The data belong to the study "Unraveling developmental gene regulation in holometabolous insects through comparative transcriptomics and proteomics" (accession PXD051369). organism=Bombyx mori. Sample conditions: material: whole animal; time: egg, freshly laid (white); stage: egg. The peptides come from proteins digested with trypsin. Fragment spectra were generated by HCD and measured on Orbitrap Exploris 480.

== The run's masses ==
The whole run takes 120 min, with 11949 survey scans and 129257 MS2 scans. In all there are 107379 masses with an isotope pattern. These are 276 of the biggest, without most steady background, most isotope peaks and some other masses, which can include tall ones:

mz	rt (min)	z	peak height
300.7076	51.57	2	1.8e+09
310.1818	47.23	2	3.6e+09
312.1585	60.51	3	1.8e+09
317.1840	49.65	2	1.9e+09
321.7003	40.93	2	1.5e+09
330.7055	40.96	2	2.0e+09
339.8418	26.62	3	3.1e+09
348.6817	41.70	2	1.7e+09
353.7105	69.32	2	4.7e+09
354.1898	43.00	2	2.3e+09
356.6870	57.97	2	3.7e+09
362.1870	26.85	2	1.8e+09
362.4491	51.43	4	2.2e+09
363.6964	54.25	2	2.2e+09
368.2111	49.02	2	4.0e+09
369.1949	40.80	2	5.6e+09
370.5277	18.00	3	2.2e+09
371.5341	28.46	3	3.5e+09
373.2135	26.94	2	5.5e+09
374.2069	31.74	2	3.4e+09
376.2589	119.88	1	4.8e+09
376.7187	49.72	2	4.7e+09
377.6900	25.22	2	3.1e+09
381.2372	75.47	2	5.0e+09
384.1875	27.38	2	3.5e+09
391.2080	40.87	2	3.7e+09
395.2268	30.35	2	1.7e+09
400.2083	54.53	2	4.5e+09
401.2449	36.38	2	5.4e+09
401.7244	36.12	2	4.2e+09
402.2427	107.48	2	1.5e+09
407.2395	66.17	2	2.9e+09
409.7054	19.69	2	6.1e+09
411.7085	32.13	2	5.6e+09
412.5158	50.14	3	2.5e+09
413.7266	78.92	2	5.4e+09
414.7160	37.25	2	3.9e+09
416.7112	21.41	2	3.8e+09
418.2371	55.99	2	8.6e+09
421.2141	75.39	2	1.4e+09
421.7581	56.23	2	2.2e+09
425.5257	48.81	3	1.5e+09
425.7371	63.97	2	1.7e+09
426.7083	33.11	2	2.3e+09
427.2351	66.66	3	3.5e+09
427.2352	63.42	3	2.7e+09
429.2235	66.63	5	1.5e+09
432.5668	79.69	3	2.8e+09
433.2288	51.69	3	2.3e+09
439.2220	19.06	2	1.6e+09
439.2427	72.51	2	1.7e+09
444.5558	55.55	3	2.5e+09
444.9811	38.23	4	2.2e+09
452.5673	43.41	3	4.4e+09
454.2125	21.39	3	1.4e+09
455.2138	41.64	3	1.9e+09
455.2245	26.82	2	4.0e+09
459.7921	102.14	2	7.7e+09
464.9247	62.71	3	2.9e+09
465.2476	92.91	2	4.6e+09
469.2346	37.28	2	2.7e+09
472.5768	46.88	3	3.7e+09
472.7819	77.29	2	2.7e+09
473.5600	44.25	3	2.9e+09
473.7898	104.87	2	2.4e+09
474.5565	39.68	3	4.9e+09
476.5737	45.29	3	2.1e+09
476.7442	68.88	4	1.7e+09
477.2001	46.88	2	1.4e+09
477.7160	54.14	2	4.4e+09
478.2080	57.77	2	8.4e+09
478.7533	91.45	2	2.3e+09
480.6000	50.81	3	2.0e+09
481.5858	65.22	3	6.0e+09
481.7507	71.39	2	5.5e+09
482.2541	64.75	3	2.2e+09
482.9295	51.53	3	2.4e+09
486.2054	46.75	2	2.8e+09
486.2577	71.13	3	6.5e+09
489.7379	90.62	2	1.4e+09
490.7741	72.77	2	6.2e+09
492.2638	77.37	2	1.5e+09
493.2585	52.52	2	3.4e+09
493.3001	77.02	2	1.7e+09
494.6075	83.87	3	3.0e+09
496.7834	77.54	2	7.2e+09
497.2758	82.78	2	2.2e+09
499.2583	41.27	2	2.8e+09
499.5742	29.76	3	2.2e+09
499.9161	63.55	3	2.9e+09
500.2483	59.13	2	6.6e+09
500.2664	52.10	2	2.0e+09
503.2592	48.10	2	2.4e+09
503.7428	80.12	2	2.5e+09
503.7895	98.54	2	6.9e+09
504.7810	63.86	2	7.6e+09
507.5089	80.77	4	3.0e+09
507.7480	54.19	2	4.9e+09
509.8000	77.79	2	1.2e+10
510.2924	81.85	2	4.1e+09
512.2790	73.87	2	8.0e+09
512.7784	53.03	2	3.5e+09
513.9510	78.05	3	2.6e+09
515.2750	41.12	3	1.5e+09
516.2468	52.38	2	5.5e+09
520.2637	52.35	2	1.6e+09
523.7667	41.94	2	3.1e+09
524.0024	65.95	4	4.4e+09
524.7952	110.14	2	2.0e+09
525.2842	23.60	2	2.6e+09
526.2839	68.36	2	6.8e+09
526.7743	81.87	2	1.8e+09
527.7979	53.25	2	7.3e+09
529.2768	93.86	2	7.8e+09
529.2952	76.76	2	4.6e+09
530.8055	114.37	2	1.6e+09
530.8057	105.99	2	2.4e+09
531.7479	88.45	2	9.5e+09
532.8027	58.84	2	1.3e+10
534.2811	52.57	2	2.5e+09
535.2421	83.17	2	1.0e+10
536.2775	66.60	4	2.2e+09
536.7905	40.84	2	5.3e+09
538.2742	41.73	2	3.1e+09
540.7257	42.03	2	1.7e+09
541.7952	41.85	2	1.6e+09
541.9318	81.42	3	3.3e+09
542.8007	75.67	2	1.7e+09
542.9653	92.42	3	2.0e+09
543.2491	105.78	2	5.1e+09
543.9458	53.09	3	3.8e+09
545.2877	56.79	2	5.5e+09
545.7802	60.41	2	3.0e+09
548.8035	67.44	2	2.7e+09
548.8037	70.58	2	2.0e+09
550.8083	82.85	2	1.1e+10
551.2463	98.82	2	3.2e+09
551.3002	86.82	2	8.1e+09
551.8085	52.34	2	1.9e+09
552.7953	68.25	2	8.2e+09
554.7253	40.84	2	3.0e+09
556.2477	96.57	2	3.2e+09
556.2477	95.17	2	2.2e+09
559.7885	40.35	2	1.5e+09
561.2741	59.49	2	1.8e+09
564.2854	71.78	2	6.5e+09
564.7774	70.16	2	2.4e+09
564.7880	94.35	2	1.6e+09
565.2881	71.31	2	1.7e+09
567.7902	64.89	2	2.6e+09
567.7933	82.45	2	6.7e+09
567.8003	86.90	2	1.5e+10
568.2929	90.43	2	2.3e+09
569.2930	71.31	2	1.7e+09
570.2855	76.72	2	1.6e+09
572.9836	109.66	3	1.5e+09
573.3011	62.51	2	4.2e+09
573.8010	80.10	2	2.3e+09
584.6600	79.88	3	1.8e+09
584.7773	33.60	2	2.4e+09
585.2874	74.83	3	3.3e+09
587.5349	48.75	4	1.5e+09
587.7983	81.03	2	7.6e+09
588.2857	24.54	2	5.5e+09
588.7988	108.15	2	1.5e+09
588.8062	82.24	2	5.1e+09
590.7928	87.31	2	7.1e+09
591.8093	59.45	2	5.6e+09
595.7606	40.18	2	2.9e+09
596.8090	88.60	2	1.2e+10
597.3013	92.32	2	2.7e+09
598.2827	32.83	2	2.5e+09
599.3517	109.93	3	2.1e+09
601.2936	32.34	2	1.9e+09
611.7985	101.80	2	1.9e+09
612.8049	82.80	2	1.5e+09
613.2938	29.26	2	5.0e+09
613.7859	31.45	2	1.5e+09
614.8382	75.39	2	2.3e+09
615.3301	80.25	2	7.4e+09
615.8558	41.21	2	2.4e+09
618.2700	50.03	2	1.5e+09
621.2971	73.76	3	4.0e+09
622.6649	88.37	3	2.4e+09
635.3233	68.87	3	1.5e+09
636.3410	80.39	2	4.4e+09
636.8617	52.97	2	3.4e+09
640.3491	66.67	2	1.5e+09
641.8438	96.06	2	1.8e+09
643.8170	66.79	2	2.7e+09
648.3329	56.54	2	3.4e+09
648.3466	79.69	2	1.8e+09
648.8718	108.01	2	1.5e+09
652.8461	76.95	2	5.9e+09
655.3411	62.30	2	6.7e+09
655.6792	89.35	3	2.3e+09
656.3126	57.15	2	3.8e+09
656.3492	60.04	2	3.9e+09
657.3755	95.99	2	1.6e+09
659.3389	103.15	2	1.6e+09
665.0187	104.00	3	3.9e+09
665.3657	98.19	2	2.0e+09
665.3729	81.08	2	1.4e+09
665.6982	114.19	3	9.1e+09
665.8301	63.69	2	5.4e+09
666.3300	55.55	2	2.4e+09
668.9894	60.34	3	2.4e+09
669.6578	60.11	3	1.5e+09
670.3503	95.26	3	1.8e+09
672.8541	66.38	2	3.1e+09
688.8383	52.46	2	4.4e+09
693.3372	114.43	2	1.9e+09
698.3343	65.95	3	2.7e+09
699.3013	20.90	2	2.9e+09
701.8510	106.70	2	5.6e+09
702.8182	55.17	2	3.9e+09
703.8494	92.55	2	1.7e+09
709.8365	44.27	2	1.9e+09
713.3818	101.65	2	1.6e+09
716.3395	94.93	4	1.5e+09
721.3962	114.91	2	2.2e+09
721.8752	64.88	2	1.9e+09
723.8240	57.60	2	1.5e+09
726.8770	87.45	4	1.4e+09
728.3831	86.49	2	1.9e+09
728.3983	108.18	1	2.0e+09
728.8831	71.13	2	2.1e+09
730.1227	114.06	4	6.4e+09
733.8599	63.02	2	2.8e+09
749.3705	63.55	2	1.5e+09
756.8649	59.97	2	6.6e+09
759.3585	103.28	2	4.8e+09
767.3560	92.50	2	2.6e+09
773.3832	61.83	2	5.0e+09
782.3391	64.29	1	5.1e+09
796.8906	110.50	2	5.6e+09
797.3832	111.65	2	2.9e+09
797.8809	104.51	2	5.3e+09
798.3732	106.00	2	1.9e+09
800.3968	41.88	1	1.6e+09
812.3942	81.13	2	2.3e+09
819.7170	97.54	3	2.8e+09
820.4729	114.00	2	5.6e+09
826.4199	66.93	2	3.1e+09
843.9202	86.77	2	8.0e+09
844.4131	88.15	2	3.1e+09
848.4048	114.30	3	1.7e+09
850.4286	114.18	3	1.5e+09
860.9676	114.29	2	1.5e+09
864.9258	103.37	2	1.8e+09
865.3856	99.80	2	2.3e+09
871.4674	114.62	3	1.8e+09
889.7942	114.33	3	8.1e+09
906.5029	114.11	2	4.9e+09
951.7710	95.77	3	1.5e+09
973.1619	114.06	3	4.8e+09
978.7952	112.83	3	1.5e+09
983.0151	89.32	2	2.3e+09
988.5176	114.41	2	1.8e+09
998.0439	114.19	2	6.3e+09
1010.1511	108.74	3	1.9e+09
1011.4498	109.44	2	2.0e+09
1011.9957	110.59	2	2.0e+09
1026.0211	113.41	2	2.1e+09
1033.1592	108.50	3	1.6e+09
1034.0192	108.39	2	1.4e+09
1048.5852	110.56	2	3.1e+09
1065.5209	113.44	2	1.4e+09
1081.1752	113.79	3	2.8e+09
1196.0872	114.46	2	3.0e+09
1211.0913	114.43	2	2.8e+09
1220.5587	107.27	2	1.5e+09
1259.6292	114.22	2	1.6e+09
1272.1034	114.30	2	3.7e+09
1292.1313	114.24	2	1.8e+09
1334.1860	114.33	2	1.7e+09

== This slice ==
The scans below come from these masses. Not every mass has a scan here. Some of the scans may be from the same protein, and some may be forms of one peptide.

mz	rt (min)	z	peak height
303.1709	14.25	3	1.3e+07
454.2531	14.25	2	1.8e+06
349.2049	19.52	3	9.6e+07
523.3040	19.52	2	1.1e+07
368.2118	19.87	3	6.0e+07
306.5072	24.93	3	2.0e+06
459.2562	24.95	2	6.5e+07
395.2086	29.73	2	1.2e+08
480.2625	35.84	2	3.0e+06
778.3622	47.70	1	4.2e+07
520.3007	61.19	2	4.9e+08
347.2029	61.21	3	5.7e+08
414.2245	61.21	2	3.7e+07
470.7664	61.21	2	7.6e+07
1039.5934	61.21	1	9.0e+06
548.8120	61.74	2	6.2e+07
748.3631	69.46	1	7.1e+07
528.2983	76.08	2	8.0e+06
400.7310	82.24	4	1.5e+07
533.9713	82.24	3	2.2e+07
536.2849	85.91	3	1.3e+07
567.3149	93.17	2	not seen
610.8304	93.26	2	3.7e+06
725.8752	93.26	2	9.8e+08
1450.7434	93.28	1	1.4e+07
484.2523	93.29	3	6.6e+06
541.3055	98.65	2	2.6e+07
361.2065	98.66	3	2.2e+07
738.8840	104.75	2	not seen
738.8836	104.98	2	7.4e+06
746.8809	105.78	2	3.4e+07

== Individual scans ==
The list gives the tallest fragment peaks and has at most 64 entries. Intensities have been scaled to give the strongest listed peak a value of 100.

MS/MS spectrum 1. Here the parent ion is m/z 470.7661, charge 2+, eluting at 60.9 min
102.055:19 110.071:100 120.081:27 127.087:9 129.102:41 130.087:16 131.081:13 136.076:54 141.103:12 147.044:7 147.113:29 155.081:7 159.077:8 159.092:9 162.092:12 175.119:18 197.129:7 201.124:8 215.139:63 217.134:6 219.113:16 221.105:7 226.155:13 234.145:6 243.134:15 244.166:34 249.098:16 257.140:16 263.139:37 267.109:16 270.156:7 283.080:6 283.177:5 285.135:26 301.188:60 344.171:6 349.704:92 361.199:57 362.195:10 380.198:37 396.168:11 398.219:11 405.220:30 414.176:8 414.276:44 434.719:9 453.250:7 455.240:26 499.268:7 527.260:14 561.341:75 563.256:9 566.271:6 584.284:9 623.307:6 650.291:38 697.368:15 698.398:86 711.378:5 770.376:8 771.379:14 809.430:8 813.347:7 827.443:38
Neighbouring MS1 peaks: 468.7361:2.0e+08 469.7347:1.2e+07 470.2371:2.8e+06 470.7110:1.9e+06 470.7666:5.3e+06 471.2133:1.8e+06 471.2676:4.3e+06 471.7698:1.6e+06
Top hit: LEHFLGPK
P(correct): 99%
Protein: Apolipophorin protein (I, G1UIS8)
Annotation: Imm-H 110.071, y6++ 349.704, y6 698.398, y5 561.341, a2 215.139, y3 301.188, y4 414.276, y1-H2O 129.102, y7 827.443, b3 380.198, y2 244.166, y7-H2O++ 405.220, y1 147.113, Imm-F 120.081, int(HFLG) 455.240, int(HF) 285.135, Imm-E 102.055, int(EH) 267.109, y1-NH3 130.087, int(EH-H2O) 249.098, int(HF-CO) 257.140, b2 243.134, b6 697.368, b4 527.260, y2-H2O 226.155, int(EHF-H2O) 396.168, int(HFL) 398.219, int(GP-CO) 127.087, y7-H2O 809.430, int(EHF) 414.176, a4 499.268, int(GP) 155.081, y3-H2O 283.177

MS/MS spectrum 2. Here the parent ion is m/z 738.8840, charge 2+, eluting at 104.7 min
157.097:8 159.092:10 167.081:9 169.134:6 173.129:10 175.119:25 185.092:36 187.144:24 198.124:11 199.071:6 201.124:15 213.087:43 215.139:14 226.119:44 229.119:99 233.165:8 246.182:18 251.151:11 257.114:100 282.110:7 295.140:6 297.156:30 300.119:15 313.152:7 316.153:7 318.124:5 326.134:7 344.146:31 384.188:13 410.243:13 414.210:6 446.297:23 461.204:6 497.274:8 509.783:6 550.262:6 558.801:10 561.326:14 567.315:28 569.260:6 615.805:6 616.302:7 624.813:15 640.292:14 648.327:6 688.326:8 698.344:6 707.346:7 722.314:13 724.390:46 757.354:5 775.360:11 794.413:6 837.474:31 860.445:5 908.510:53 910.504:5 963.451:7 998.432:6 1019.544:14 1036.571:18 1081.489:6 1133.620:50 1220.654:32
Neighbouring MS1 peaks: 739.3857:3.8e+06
Top hit: (+26.02)-TESPQAIYDSLVK
P(correct): 80%
Protein: Apolipophorin protein (I, G1UIS8), if the peptide is right
Annotation: b2 257.114, a2 229.119, y8 908.510, y10 1133.620, y6 724.390, int(PQ) 226.119, int(SP) 185.092, y11 1220.654, y7 837.474, b3 344.146, int(PQA) 297.156, y10++ 567.315, y4 446.297, y2 246.182, y9 1036.571, int(SL) 201.124, y5 561.326, y9-NH3 1019.544, b6 640.292, int(PQAI) 410.243, int(SPQA) 384.188, int(PQ-CO) 198.124, int(SL-CO) 173.129, y10-NH3++ 558.801, int(SP-H2O) 167.081, int(SP-CO) 157.097, int(PQAIYD) 688.326, a3 316.153, int(SPQ) 313.152, b3-H2O 326.134, int(SPQ-H2O) 295.140, y9-H2O++ 509.783, b5 569.260

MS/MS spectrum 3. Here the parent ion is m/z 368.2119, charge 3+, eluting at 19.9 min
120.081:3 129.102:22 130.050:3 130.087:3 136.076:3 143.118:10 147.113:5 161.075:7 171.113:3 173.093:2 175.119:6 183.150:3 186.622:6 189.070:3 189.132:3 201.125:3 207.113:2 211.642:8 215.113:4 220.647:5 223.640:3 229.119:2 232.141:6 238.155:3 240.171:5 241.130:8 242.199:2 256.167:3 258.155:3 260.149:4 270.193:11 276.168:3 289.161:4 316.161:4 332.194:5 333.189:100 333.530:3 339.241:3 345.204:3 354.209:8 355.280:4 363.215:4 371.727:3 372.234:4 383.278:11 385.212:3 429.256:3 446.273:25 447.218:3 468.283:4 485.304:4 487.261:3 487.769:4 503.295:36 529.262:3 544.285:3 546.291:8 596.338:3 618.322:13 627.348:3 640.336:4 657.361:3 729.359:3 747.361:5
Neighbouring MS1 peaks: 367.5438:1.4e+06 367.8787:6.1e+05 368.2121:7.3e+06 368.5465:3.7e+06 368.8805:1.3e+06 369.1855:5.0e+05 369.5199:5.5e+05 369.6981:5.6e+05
Top hit: unknown

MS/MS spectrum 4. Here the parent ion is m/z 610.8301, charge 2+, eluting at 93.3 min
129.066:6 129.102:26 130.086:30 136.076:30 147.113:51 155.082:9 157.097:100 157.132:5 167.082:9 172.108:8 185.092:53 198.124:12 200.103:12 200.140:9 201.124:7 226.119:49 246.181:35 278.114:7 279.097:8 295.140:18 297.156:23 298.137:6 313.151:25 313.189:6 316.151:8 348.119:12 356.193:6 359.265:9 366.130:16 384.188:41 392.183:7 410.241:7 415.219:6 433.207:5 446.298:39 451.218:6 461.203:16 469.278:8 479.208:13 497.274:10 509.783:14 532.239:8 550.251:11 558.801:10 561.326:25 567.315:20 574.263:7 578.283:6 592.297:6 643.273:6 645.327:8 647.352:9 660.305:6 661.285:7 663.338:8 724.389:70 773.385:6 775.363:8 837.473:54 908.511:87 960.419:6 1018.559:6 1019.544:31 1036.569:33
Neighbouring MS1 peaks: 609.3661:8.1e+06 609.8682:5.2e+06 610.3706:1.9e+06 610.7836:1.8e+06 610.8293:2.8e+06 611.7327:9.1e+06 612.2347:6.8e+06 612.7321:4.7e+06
Top hit: SPQAIYDSLVK
P(correct): 99%
Protein: Apolipophorin protein (I, G1UIS8)
Annotation: a2 157.097, y8 908.511, y6 724.389, y7 837.473, b2 185.092, y1 147.113, int(PQ) 226.119, b4 384.188, y4 446.298, y2 246.181, y9 1036.569, y9-NH3 1019.544, Imm-Y 136.076, y1-NH3 130.086, y1-H2O 129.102, b3 313.151, y5 561.326, int(PQA) 297.156, y10++ 567.315, b3-H2O 295.140, int(YDS) 366.130, y9-H2O++ 509.783, int(YDS-H2O) 348.119, int(PQ-CO) 198.124, int(QA) 200.103, b5 497.274, y10-NH3++ 558.801, y3 359.265, b2-H2O 167.082, a5 469.278, int(DSL) 316.151, int(QA-CO) 172.108, b7 775.363, int(YD) 279.097, int(IYD) 392.183, int(PQAI) 410.241, int(SL) 201.124, y9-H2O 1018.559, a4 356.193, int(DSLV) 415.219, int(QAI) 313.189

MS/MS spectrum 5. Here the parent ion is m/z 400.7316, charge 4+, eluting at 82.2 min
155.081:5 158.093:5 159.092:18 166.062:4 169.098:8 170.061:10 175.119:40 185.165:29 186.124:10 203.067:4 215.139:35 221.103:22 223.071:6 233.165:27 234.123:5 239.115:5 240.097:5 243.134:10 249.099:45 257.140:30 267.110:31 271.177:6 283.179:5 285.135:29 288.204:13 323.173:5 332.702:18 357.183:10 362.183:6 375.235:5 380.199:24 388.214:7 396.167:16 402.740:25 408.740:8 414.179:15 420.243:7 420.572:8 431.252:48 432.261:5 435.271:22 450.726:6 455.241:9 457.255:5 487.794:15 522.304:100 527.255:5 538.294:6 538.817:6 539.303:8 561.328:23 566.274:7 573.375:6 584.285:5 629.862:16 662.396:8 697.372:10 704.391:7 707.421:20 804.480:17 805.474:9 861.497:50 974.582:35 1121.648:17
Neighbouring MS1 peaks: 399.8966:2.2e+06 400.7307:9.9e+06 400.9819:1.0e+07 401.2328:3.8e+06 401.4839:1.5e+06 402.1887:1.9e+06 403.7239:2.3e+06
Top hit: VLEHFLGPK(+57.02)SFLR
P(correct): 90%
Protein: Apolipophorin protein (I, G1UIS8)
Annotation: y4 522.304, y7 861.497, y7++ 431.252, int(EH-H2O) 249.099, y1 175.119, y8 974.582, int(LE-CO) 215.139, int(EH) 267.110, int(HF-CO) 257.140, int(HF) 285.135, a2 185.165, y6++ 402.740, y9++ 561.328, y3 435.271, y5 707.421, y9 1121.648, y6 804.480, y10++ 629.862, int(EHF-H2O) 396.167, y8++ 487.794, int(EHF) 414.179, y2 288.204, int(LE) 243.134, int(HFLG) 455.241, y10+++ 420.243, b12-H2O++ 704.391, y2-NH3 271.177, y1-NH3 158.093, int(GP) 155.081, int(PK(+57.02)) 283.179, int(EH-CO) 239.115

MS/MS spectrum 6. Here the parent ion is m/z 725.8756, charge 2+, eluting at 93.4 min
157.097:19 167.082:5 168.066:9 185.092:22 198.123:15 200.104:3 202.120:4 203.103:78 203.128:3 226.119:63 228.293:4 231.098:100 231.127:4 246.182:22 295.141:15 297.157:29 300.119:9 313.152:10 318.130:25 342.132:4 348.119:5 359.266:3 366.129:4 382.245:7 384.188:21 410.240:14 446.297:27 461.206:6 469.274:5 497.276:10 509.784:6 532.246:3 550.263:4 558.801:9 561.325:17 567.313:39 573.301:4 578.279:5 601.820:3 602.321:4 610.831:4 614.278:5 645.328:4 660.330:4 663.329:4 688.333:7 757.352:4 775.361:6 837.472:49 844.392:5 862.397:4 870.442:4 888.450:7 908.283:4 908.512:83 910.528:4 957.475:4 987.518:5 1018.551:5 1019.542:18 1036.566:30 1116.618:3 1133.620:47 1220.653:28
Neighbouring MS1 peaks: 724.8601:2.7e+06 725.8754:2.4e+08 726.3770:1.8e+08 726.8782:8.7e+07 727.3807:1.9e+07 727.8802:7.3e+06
Against scan 4, the neutral mass is about 230.09 Da heavier. The two peak together, so the shorter may have broken off the longer in the ion source. The peaks in common include scan 4's y2, y3, y4, y5, y7, y8, y9 and y10++. Shifted by that mass: that scan's b4 to 614.278 (b6 here).
Top hit: TESPQAIYDSLVK
P(correct): 99%
Protein: Apolipophorin protein (I, G1UIS8)
Annotation: b2 231.098, y8 908.512, a2 203.103, int(PQ) 226.119, y7 837.472, y10 1133.620, y10++ 567.313, y9 1036.566, int(PQA) 297.157, y11 1220.653, y4 446.297, b3 318.130, int(SP) 185.092, y2 246.182, int(SPQA) 384.188, int(SP-CO) 157.097, y9-NH3 1019.542, y5 561.325, int(PQ-CO) 198.123, int(SPQ-H2O) 295.141, int(PQAI) 410.240, int(SPQ) 313.152, b3-H2O 300.119, y10-NH3++ 558.801, int(PQAIYD) 688.333, y9-H2O++ 509.784, int(YDS-H2O) 348.119, b6 614.278, int(SP-H2O) 167.082, y9-H2O 1018.551, int(YDS) 366.129, y11++ 610.831, int(PQAIY) 573.301, y11-NH3++ 602.321, y3 359.266, y11-H2O++ 601.820, int(QA) 200.104

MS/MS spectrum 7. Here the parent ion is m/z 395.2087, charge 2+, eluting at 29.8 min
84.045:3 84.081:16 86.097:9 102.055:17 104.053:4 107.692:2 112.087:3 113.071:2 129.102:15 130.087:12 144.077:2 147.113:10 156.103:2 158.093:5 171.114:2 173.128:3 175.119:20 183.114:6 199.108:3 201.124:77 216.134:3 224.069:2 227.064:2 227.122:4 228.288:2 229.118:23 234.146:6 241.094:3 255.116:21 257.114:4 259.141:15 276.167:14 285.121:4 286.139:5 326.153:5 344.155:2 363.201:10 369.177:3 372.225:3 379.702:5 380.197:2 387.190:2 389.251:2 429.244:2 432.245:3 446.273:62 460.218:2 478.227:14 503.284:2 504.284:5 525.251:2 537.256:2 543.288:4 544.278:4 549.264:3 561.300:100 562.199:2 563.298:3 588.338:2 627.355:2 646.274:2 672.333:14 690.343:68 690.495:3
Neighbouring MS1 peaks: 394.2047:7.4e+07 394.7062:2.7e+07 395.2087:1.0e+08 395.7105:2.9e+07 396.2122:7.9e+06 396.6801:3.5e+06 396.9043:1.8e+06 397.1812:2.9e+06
Top hit: VEDGLTR
P(correct): 99%
Protein: Apolipophorin protein (I, G1UIS8)
Annotation: y5 561.300, a2 201.124, y6 690.343, y4 446.273, b2 229.118, y1 175.119, Imm-E 102.055, y2-NH3 259.141, y6-H2O 672.333, y2 276.167, Imm-L/I 86.097, int(DGL) 286.139, y1-NH3 158.093, y5-NH3 544.278, y5-H2O 543.288, Imm-R-NH3 112.087, Imm-E-H2O 84.045, y3-NH3 372.225, y3 389.251, y4-NH3 429.244, int(GL) 171.114, int(DGLT) 387.190

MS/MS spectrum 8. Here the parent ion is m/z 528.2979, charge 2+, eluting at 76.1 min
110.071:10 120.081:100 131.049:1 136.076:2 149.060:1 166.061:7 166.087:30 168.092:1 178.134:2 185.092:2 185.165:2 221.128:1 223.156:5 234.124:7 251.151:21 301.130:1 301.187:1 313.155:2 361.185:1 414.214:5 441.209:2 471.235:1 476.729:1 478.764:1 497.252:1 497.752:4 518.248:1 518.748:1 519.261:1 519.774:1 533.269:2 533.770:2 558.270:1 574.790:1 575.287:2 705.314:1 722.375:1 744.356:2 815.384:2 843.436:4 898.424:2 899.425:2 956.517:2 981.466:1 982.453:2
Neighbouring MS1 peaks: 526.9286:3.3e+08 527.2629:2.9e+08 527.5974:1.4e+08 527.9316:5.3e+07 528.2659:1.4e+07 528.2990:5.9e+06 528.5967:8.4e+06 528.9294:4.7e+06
Top hit: no confident match

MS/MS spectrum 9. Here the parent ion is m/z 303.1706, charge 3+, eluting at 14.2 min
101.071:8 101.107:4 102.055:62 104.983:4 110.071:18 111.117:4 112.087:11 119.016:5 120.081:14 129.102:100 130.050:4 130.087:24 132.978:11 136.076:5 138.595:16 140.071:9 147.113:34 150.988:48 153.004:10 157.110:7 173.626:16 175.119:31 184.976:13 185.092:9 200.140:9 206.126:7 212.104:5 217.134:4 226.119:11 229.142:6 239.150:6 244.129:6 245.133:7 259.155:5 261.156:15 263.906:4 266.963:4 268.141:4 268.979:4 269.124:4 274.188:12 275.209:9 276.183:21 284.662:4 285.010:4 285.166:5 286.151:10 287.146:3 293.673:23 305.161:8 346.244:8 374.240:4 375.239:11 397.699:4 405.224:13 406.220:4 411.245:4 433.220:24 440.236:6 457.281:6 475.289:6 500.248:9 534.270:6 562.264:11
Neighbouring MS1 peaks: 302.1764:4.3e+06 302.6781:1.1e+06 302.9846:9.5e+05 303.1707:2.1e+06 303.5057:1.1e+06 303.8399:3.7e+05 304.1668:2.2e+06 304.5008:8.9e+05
Top hit: RFEEAKK
P(correct): 90%
Protein: Apolipophorin protein (I, G1UIS8)
Annotation: y1-H2O 129.102, Imm-E 102.055, y1 147.113, y1-NH3 130.087, b3 433.220, a2 276.183, y3++ 173.626, Imm-F 120.081, a3 405.224, Imm-R-NH3 112.087, b4 562.264, y2 275.209, y3 346.244, a4 534.270, y4-H2O 457.281, y4-H2O++ 229.142, y4 475.289, Imm-K 101.107

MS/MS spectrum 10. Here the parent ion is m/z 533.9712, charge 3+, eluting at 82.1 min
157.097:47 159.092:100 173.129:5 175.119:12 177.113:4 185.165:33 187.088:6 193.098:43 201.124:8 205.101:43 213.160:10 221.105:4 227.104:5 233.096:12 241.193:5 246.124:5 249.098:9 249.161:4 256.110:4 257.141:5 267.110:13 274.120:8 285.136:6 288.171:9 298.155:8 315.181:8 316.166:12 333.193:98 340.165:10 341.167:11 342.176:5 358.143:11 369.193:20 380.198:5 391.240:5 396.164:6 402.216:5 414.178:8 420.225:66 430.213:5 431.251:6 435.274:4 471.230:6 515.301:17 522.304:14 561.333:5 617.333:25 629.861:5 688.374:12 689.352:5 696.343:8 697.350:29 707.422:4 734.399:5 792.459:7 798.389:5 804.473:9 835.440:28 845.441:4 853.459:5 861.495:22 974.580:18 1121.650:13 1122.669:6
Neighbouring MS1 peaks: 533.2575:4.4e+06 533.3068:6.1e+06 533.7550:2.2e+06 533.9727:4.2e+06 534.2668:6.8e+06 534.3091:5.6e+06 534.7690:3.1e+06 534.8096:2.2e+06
Same neutral mass as scan 5, in a different charge state and at about the same time. Recurring here: scan 5's y5, y6, y7, y7++, y8, y9, y9++ and y10++.
Top hit: VLEHFLGPK(+57.02)SFLR
P(correct): 90%
Protein: Apolipophorin protein (I, G1UIS8)
Annotation: a2 185.165, y7 861.495, y8 974.580, y4 522.304, y9 1121.650, y1 175.119, b2 213.160, y6 804.473, y7++ 431.251, y10++ 629.861, y9++ 561.333, y5 707.422, y3 435.274

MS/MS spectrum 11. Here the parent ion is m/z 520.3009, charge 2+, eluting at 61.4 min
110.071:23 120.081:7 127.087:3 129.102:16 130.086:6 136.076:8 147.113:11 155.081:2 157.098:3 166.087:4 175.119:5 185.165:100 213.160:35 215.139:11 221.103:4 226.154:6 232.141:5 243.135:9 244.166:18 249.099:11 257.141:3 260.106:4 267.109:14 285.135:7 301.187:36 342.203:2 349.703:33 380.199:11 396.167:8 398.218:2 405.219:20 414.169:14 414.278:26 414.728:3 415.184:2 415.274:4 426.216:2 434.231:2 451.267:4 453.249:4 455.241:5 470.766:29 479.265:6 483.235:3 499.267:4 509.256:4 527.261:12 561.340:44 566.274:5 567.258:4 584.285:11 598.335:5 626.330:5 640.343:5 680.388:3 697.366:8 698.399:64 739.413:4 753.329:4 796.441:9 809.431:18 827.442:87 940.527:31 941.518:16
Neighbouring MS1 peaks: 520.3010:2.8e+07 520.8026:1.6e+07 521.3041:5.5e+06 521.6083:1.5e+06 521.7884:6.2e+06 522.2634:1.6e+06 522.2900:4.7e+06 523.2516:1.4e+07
Compared with scan 1, this peptide measures about 99.07 Da heavier. The two peak together, so the shorter may have broken off the longer in the ion source. Shared peaks include scan 1's y1, y2, y3, y5, y6, y6++ and y7. Shifted by that mass: scan 1's b2 to 342.203 (b3 here), b3 to 479.265 (b4 here), b4 to 626.330 (b5 here), b6 to 796.441 (b7 here).
Top hit: VLEHFLGPK
P(correct): 99%
Protein: Apolipophorin protein (I, G1UIS8)
Annotation: a2 185.165, y7 827.442, y6 698.399, y5 561.340, y3 301.187, b2 213.160, y6++ 349.703, y8 940.527, y8++ 470.766, Imm-H 110.071, y7-H2O++ 405.219, y2 244.166, y7-H2O 809.431, y1-H2O 129.102, int(EH) 267.109, int(LEHF) 527.261, int(LE-CO) 215.139, int(EH-H2O) 249.099, y1 147.113, b7 796.441, int(LE) 243.135, Imm-F 120.081, int(HF) 285.135, b4 479.265, y2-H2O 226.154, y1-NH3 130.086, int(HFLG) 455.241, b5 626.330, a5 598.335, a4 451.267, b6 739.413, int(HF-CO) 257.141, int(GP-CO) 127.087, int(GP) 155.081, int(HFL) 398.218, b3 342.203

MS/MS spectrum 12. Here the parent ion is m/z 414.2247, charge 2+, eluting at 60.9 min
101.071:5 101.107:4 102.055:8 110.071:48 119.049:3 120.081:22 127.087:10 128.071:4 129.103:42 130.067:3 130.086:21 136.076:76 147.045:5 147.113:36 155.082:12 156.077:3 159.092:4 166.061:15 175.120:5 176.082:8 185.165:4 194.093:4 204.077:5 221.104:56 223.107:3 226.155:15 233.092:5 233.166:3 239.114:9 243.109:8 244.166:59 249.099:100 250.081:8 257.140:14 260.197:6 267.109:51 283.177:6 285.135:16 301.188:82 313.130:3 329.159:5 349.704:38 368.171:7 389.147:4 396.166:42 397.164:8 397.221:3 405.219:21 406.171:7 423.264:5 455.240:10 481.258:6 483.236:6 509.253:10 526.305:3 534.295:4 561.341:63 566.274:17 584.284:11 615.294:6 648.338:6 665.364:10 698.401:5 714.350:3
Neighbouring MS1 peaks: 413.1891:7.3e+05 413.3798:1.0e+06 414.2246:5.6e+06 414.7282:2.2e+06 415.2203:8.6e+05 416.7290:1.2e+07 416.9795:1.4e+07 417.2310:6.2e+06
Relative to scan 1, the neutral mass is about 113.08 Da lighter. The two peak together, so the shorter may have broken off the longer in the ion source. Shared peaks include scan 1's y1, y2, y3, y5, y6 and y6++. Moved by the same mass: that scan's b3 to 267.109 (b2 here), b6 to 584.284 (b5 here).
Top hit: EHFLGPK
P(correct): 98%
Protein: Apolipophorin protein (I, G1UIS8)
Annotation: b2-H2O 249.099, y3 301.188, y5 561.341, y2 244.166, b2 267.109, Imm-H 110.071, b3-H2O 396.166, y1-H2O 129.103, y6++ 349.704, y1 147.113, Imm-F 120.081, y1-NH3 130.086, precursor-H2O++ 405.219, b5-H2O 566.274, int(HF) 285.135, y2-H2O 226.155, int(HF-CO) 257.140, int(GP) 155.082, b5 584.284, int(GP-CO) 127.087, b4-H2O 509.253, int(HFLG) 455.240, a2 239.114, a1 102.055, y3-H2O 283.177, y6 698.401, Imm-K 101.107

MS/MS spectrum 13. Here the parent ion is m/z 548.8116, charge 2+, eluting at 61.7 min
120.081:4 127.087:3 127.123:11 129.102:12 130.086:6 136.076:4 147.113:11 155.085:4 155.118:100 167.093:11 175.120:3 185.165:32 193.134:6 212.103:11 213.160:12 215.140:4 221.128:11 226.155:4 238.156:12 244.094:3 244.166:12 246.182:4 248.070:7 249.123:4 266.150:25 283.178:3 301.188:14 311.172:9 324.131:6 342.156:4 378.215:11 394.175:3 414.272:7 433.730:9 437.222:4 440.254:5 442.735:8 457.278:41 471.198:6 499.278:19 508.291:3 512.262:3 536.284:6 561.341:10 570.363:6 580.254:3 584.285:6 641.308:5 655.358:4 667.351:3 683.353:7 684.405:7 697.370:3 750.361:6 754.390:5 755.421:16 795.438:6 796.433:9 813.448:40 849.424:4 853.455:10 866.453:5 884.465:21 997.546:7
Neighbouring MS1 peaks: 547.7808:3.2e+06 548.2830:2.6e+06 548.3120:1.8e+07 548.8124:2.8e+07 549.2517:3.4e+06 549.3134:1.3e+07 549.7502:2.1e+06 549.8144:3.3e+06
Against scan 11, the neutral mass is about 57.02 Da heavier. Recurring here: that scan's b2, y1, y2, y3 and y5. Shifted by that mass: that scan's b4 to 536.284, b5 to 683.353, b6 to 796.433, b7 to 853.455, y6 to 755.421.
Top hit: VLEH(+57.02)FLGPK
P(correct): 75%
Protein: Apolipophorin protein (I, G1UIS8), if the peptide is right
Annotation: a2 185.165, y7 884.465, y8++ 499.278, y6 755.421, y3 301.188, b2 213.160, y1-H2O 129.102, y2 244.166, y1 147.113, y6++ 378.215, y5 561.341, b7 853.455, b6 796.433, y7-H2O++ 433.730, y7++ 442.735, y4 414.272, y8 997.546, b5 683.353, int(EH(+57.02)F) 471.198, y1-NH3 130.086, b4 536.284, int(LEH(+57.02)F) 584.285, y7-H2O 866.453, a5 655.358, y2-H2O 226.155, Imm-F 120.081, y3-H2O 283.178, int(H(+57.02)FLG) 512.262, a4 508.291

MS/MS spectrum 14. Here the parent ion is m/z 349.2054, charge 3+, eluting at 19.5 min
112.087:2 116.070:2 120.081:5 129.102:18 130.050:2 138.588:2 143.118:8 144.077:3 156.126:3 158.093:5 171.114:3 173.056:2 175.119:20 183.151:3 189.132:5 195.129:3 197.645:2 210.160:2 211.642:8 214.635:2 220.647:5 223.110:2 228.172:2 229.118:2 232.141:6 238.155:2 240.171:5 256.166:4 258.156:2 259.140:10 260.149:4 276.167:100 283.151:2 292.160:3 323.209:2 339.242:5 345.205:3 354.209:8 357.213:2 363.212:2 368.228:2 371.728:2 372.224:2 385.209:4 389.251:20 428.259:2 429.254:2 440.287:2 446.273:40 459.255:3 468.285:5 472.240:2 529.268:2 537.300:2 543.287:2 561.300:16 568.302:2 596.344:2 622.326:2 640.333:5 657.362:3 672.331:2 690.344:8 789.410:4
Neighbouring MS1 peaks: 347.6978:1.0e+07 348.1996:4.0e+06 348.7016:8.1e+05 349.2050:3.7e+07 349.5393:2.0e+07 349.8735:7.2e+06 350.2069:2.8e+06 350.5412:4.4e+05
Compared with scan 7, the neutral mass is about 256.19 Da heavier. Recurring here: scan 7's y1, y2, y3, y4, y5 and y6.
Top hit: KKVEDGLTR
P(correct): 99%
Protein: Apolipophorin protein (I, G1UIS8)
Annotation: y2 276.167, y4 446.273, y3 389.251, y1 175.119, b2++ 129.102, y5 561.300, y2-NH3 259.140, int(GL-CO) 143.118, y6 690.344, b3-NH3 339.242, y1-NH3 158.093, b2-NH3 240.171, b6-NH3 640.333, b4-NH3 468.285, y7 789.410, int(GL) 171.114, y3++ 195.129, y8++ 459.255, b5-NH3++ 292.160, b6 657.362, y6-H2O 672.331, y2-H2O 258.156, y4-H2O 428.259, int(KV) 228.172, y5-H2O 543.287, int(KVE) 357.213, y4-H2O++ 214.635, int(VE) 229.118, int(DG) 173.056, int(KVED) 472.240, y3-NH3 372.224, Imm-R-NH3 112.087, y2++ 138.588

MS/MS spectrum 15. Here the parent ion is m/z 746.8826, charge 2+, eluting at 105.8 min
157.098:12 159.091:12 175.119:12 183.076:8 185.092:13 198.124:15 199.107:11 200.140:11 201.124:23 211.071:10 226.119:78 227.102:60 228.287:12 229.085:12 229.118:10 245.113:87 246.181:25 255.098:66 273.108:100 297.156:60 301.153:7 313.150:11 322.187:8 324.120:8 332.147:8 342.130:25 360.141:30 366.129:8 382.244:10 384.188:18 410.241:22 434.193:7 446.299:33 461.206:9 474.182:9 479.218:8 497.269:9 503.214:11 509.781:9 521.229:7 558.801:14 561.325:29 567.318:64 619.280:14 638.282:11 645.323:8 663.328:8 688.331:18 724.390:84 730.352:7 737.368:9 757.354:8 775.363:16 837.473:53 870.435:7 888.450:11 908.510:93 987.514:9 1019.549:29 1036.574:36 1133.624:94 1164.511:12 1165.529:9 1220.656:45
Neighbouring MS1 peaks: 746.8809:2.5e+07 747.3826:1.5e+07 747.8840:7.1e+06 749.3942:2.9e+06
Compared with scan 6, the neutral mass is about 42.01 Da heavier. The peaks in common include that scan's y4, y5, y7, y8, y9, y10, y10++ and y11. Shifted by that mass: that scan's b2 to 273.108, b3 to 360.141.
Top hit: (+42.01)-TESPQAIYDSLVK
P(correct): 75%
Protein: Apolipophorin protein (I, G1UIS8), if the peptide is right
Annotation: b2 273.108, y10 1133.624, y8 908.510, a2 245.113, y6 724.390, int(PQ) 226.119, b2-H2O 255.098, y10++ 567.318, int(PQA) 297.156, y7 837.473, y11 1220.656, y9 1036.574, y4 446.299, b3 360.141, y9-NH3 1019.549, y5 561.325, y2 246.181, b3-H2O 342.130, int(SL) 201.124, int(PQAI) 410.241, int(SPQA) 384.188, int(PQAIYD) 688.331, int(PQ-CO) 198.124, y10-NH3++ 558.801, int(SP) 185.092, int(SP-CO) 157.098, int(SPQ) 313.150, b6-H2O 638.282, y9-H2O++ 509.781, int(IYDS) 479.218, a3 332.147, int(YDS) 366.129

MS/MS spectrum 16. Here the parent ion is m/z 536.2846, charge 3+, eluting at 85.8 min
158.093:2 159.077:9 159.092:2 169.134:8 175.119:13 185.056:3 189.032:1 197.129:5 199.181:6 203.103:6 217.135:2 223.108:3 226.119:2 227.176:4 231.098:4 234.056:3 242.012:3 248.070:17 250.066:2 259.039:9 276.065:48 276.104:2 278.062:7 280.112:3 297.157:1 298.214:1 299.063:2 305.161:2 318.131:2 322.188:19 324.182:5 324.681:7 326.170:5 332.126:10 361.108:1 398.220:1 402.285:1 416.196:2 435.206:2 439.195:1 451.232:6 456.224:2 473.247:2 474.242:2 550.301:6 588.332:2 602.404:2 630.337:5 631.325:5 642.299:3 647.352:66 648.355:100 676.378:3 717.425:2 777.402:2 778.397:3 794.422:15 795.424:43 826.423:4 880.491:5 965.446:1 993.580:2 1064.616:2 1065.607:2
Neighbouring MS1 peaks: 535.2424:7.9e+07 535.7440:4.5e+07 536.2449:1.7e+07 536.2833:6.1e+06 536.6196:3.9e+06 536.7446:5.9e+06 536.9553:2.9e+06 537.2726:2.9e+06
Relative to scan 6, the neutral mass is about 156.10 Da heavier. Shared peaks include scan 6's b2 and b3. Moved by the same mass: scan 6's y2 to 402.285 (y3 here), y4 to 602.404 (y5 here), y5 to 717.425 (y6 here), y7 to 993.580 (y8 here), y8 to 1064.616 (y9 here).
Top hit: TESPQAIYDSLVKR
P(correct): 90%
Protein: Apolipophorin protein (I, G1UIS8)
Annotation: y1 175.119, a2 203.103, y7 880.491, b2 231.098, y1-NH3 158.093, y5 602.404, y9 1064.616, y10-NH3++ 588.332, y8 993.580, y6 717.425, b3 318.131, y3 402.285
Probably co-isolated: DC(+57.02)FPVEFR/2 at m/z 535.24, with b2 276.065, y2 322.188, y3 451.232, y4 550.301, y5 647.352, y6 794.422

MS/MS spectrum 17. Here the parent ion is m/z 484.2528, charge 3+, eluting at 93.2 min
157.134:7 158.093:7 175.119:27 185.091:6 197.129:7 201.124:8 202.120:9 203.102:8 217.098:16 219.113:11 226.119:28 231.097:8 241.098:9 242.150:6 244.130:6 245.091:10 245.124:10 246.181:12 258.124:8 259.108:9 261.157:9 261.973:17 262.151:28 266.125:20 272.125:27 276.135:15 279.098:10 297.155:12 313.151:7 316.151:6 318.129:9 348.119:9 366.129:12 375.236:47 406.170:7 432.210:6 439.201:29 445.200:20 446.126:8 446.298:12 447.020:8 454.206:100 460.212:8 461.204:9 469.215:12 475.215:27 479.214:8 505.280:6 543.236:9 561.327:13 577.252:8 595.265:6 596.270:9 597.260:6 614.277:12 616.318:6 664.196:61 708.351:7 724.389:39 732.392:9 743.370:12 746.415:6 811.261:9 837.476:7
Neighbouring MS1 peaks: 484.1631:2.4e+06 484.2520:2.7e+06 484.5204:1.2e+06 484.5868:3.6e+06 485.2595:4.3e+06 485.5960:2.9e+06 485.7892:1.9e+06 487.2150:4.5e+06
Same neutral mass as scan 6, at another charge and at about the same time. The peaks in common include scan 6's b2, b3, b6, y2, y4, y5 and y7.
Top hit: TESPQAIYDSLVK
P(correct): 99%
Protein: Apolipophorin protein (I, G1UIS8)
Annotation: y6 724.389, y5 561.327, y2 246.181, b6 614.277, y4 446.298, b6-H2O 596.270, b3 318.129, b5 543.236, a2 203.102, b2 231.097, y7 837.476

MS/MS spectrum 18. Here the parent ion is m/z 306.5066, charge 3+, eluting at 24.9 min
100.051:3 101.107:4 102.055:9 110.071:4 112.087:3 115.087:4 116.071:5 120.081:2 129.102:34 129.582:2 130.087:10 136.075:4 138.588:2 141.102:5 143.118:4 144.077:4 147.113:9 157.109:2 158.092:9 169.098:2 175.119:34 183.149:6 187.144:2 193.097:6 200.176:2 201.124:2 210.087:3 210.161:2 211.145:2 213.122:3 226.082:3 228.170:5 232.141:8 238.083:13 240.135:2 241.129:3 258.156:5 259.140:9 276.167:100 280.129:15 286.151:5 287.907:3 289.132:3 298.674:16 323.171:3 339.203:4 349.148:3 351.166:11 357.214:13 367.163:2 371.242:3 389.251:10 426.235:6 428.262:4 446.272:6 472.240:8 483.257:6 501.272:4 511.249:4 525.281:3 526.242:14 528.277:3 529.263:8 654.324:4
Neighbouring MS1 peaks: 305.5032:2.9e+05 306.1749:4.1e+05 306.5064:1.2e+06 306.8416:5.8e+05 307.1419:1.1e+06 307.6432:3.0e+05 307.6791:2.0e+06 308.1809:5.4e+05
Relative to scan 7, the neutral mass is about 128.10 Da heavier. Recurring here: scan 7's y1, y2, y3 and y4. Shifted by that mass: that scan's b2 to 357.214 (b3 here).
Top hit: KVEDGLTR
P(correct): 99%
Protein: Apolipophorin protein (I, G1UIS8)
Annotation: y2 276.167, y1 175.119, b3 357.214, y3 389.251, y1-NH3 158.092, y2-NH3 259.140, Imm-E 102.055, b4 472.240, b5 529.263, y4 446.272, b2 228.170, y2-H2O 258.156, b3-H2O 339.203, b5-H2O 511.249, y4-H2O 428.262, a1 101.107, Imm-R-NH3 112.087, y3-H2O 371.242, a2 200.176, y2-H2O++ 129.582, b2-NH3 211.145, b2-H2O 210.161, y1-H2O 157.109, y2++ 138.588

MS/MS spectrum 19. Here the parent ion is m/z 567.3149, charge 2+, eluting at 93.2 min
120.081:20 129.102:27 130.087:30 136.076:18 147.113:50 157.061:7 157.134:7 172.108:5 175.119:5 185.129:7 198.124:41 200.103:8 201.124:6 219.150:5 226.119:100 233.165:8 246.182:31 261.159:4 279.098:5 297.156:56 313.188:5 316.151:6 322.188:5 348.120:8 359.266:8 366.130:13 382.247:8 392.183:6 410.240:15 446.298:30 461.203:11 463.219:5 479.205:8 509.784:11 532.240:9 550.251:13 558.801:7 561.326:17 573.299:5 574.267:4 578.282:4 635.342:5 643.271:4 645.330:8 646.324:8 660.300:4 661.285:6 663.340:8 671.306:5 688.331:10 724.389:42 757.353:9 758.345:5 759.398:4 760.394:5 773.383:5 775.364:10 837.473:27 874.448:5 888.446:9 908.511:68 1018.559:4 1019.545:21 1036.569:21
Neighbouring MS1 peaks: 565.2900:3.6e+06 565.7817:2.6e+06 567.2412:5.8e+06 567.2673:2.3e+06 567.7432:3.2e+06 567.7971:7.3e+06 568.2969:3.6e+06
Against scan 4, this peptide measures about 87.03 Da lighter. The peaks in common include scan 4's y2, y3, y4, y5, y6, y7, y8 and y9. Shifted by that mass: scan 4's b3 to 226.119 (b2 here), b4 to 297.156 (b3 here), b5 to 410.240 (b4 here), b7 to 688.331 (b6 here).
Top hit: PQAIYDSLVK
P(correct): 99%
Protein: Apolipophorin protein (I, G1UIS8)
Annotation: b2 226.119, y8 908.511, b3 297.156, y1 147.113, y6 724.389, a2 198.124, y2 246.182, y1-NH3 130.087, y4 446.298, y7 837.473, y1-H2O 129.102, y9 1036.569, y9-NH3 1019.545, Imm-Y 136.076, y5 561.326, b4 410.240, int(YDS) 366.130, y9-H2O++ 509.784, b7 775.364, b6 688.331, b8 888.446, b7-H2O 757.353, int(YDS-H2O) 348.120, a4 382.247, y3 359.266, int(QA) 200.103, precursor-NH3++ 558.801, int(AI) 185.129, int(AI-CO) 157.134, int(SL) 201.124, int(IYD) 392.183, int(DSL) 316.151, int(QAI) 313.188, int(AIYD) 463.219, int(YD) 279.098, b5 573.299, int(QA-CO) 172.108, b6-NH3 671.306, y9-H2O 1018.559

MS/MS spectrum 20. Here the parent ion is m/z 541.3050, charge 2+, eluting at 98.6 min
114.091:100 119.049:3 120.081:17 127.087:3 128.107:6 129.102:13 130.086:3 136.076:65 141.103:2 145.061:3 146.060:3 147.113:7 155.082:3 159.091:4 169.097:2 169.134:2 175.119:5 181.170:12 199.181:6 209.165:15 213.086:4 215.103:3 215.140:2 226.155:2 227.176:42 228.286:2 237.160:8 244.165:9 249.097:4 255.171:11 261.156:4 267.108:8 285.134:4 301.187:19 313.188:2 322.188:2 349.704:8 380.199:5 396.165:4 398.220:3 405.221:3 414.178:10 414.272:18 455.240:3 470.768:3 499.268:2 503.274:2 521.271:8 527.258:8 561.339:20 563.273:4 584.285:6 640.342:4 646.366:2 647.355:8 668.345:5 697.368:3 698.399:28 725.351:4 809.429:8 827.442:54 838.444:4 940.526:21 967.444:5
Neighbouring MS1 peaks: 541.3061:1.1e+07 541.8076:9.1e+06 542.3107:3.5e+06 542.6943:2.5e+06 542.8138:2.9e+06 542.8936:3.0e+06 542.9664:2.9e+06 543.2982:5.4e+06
Against scan 11, the neutral mass is about 42.01 Da heavier. Shared peaks include that scan's y2, y3, y5, y6, y6++, y7, y8 and y8++. Moved by the same mass: scan 11's b2 to 255.171, b4 to 521.271, b5 to 668.345, b7 to 838.444.
Top hit: (+42.01)-VLEHFLGPK
P(correct): 85%
Protein: Apolipophorin protein (I, G1UIS8)
Annotation: a1 114.091, y7 827.442, a2 227.176, y6 698.399, y8 940.526, y5 561.339, y3 301.187, y4 414.272, Imm-F 120.081, y1-H2O 129.102, b2 255.171, int(EHF) 414.178, y2 244.165, y7-H2O 809.429, b4 521.271, y6++ 349.704, int(EH) 267.108, int(LEHF) 527.258, b2-H2O 237.160, y1 147.113, b5 668.345, a5 640.342, int(HF) 285.134, int(EHF-H2O) 396.165, b7 838.444, int(EH-H2O) 249.097, int(HFLG) 455.240, y1-NH3 130.086, int(HFL) 398.220, y7-H2O++ 405.221, y8++ 470.768, int(GP-CO) 127.087, int(GP) 155.082, y2-H2O 226.155

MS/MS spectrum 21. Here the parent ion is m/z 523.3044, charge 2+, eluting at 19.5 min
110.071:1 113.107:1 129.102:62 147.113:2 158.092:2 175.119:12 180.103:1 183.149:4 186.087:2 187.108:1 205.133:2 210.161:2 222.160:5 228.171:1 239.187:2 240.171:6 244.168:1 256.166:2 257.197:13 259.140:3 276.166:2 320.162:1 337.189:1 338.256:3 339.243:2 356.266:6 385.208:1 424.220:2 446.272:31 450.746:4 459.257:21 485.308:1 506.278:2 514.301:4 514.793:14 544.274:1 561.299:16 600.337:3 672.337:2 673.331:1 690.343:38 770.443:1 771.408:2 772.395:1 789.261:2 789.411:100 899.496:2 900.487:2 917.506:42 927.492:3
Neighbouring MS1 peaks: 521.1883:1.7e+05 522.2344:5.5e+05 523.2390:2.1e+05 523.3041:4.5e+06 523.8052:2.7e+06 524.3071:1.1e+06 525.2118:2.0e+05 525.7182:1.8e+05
Same neutral mass as scan 14, in a different charge state and at about the same time. The peaks in common include that scan's y1, y2, y4, y5, y6, y7 and y8++.
Top hit: KKVEDGLTR
P(correct): 99%
Protein: Apolipophorin protein (I, G1UIS8)
Annotation: y7 789.411, y8 917.506, y6 690.343, y4 446.272, y8++ 459.257, y5 561.299, precursor-NH3++ 514.793, b2 257.197, y1 175.119, b3 356.266, b2-NH3 240.171, y8-NH3++ 450.746, precursor-H2O++ 514.301, b3-H2O 338.256, b5 600.337, y2-NH3 259.140, y1-NH3 158.092, y6-H2O 672.337, y2 276.166, y8-NH3 900.487, y7-H2O 771.408, b2-H2O 239.187, b3-NH3 339.243, y8-H2O 899.496, int(KV) 228.171, y5-NH3 544.274, b4 485.308, b7 770.443

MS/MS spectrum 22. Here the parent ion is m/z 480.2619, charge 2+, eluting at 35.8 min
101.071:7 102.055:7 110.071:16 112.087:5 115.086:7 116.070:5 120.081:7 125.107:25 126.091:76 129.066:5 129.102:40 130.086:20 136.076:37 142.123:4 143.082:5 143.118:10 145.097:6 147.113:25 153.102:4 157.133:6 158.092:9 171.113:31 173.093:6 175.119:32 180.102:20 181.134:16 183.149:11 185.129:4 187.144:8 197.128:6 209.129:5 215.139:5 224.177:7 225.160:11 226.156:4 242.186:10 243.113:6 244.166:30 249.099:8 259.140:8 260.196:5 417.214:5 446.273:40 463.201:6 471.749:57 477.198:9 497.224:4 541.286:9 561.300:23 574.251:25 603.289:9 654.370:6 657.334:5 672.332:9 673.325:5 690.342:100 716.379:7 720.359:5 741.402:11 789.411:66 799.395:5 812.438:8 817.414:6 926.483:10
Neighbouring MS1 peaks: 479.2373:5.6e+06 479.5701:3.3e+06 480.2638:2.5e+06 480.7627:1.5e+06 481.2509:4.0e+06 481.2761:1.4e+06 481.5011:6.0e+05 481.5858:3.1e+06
Relative to scan 21, this peptide measures about 86.08 Da lighter. The peaks in common include scan 21's y1, y4, y5, y6 and y7. Moved by the same mass: scan 21's b2 to 171.113 (b1 here).
Top hit: (+42.01)-KVEDGLTR
P(correct): 90%
Protein: Apolipophorin protein (I, G1UIS8)
Annotation: y6 690.342, y7 789.411, precursor-NH3++ 471.749, y4 446.273, y1 175.119, b1 171.113, y5 561.300, a1 143.118, a2 242.186, y6-H2O 672.332, y1-NH3 158.092, int(LT-CO) 187.144, y2-NH3 259.140, Imm-E 102.055, int(LT-H2O) 197.128, Imm-R-NH3 112.087, int(LT) 215.139, b4-NH3 497.224

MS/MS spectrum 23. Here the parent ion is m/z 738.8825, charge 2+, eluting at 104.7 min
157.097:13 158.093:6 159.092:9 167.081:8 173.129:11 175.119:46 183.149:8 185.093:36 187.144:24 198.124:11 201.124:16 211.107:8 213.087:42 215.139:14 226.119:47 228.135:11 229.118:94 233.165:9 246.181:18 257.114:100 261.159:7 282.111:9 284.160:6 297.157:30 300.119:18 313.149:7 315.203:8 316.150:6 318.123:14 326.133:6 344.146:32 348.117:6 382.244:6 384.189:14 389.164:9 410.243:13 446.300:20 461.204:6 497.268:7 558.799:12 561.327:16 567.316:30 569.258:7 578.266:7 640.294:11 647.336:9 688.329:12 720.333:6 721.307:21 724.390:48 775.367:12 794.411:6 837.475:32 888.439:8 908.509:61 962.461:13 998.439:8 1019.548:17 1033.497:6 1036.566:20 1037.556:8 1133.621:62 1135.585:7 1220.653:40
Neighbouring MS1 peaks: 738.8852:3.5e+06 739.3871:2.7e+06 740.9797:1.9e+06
Against scan 6, the neutral mass is about 26.01 Da heavier. Shared peaks include that scan's y4, y5, y7, y8, y9, y10, y10++ and y11. Moved by the same mass: scan 6's b2 to 257.114, b3 to 344.146, b6 to 640.294.
Top hit: (+26.02)-TESPQAIYDSLVK
P(correct): 65%
Protein: Apolipophorin protein (I, G1UIS8), if the peptide is right
Annotation: b2 257.114, a2 229.118, y10 1133.621, y8 908.509, y6 724.390, int(PQ) 226.119, y11 1220.653, int(SP) 185.093, y7 837.475, b3 344.146, int(PQA) 297.157, y10++ 567.316, y9 1036.566, y4 446.300, y2 246.181, y9-NH3 1019.548, y5 561.327, int(SL) 201.124, int(SPQA) 384.189, int(SP-CO) 157.097, int(PQAI) 410.243, y10-NH3++ 558.799, int(PQAIYD) 688.329, int(SL-CO) 173.129, int(PQ-CO) 198.124, b6 640.294, int(SP-H2O) 167.081, b5 569.258, int(SPQ) 313.149, a3 316.150, b3-H2O 326.133

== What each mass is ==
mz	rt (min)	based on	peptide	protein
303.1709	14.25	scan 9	RFEEAKK	I
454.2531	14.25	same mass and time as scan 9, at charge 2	RFEEAKK	I
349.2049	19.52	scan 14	KKVEDGLTR	I
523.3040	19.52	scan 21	KKVEDGLTR	I
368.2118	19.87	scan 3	unassigned	-
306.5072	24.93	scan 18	KVEDGLTR	I
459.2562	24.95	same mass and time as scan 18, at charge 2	KVEDGLTR	I
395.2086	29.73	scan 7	VEDGLTR	I
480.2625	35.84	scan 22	(+42.01)-KVEDGLTR	I
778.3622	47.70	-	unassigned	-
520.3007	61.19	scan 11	VLEHFLGPK	I
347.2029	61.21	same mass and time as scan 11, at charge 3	VLEHFLGPK	I
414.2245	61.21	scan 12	EHFLGPK	I
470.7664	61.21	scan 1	LEHFLGPK	I
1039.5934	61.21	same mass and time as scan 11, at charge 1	VLEHFLGPK	I
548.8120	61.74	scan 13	VLEH(+57.02)FLGPK (uncertain)	I, if the peptide is right
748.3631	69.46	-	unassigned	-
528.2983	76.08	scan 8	unassigned	-
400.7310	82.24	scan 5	VLEHFLGPK(+57.02)SFLR	I
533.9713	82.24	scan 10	VLEHFLGPK(+57.02)SFLR	I
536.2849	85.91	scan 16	TESPQAIYDSLVKR	I
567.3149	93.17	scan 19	PQAIYDSLVK	I
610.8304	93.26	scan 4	SPQAIYDSLVK	I
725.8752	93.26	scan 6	TESPQAIYDSLVK	I
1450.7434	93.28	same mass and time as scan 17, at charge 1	TESPQAIYDSLVK	I
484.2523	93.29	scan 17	TESPQAIYDSLVK	I
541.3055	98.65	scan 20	(+42.01)-VLEHFLGPK	I
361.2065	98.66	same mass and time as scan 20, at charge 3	(+42.01)-VLEHFLGPK	I
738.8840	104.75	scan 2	(+26.02)-TESPQAIYDSLVK (uncertain)	I, if the peptide is right
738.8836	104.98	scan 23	(+26.02)-TESPQAIYDSLVK (uncertain)	I, if the peptide is right
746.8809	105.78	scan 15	(+42.01)-TESPQAIYDSLVK (uncertain)	I, if the peptide is right

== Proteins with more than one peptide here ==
- Scans 1, 4, 5, 6, 7, 9, 10, 11, 12, 14, 16, 17, 18, 19, 20, 21 and 22: 12 peptides of Apolipophorin protein (I, G1UIS8). These scans cover residues 667-707 of its 3317 residues. Scans 2, 13, 15 and 23 may belong here too.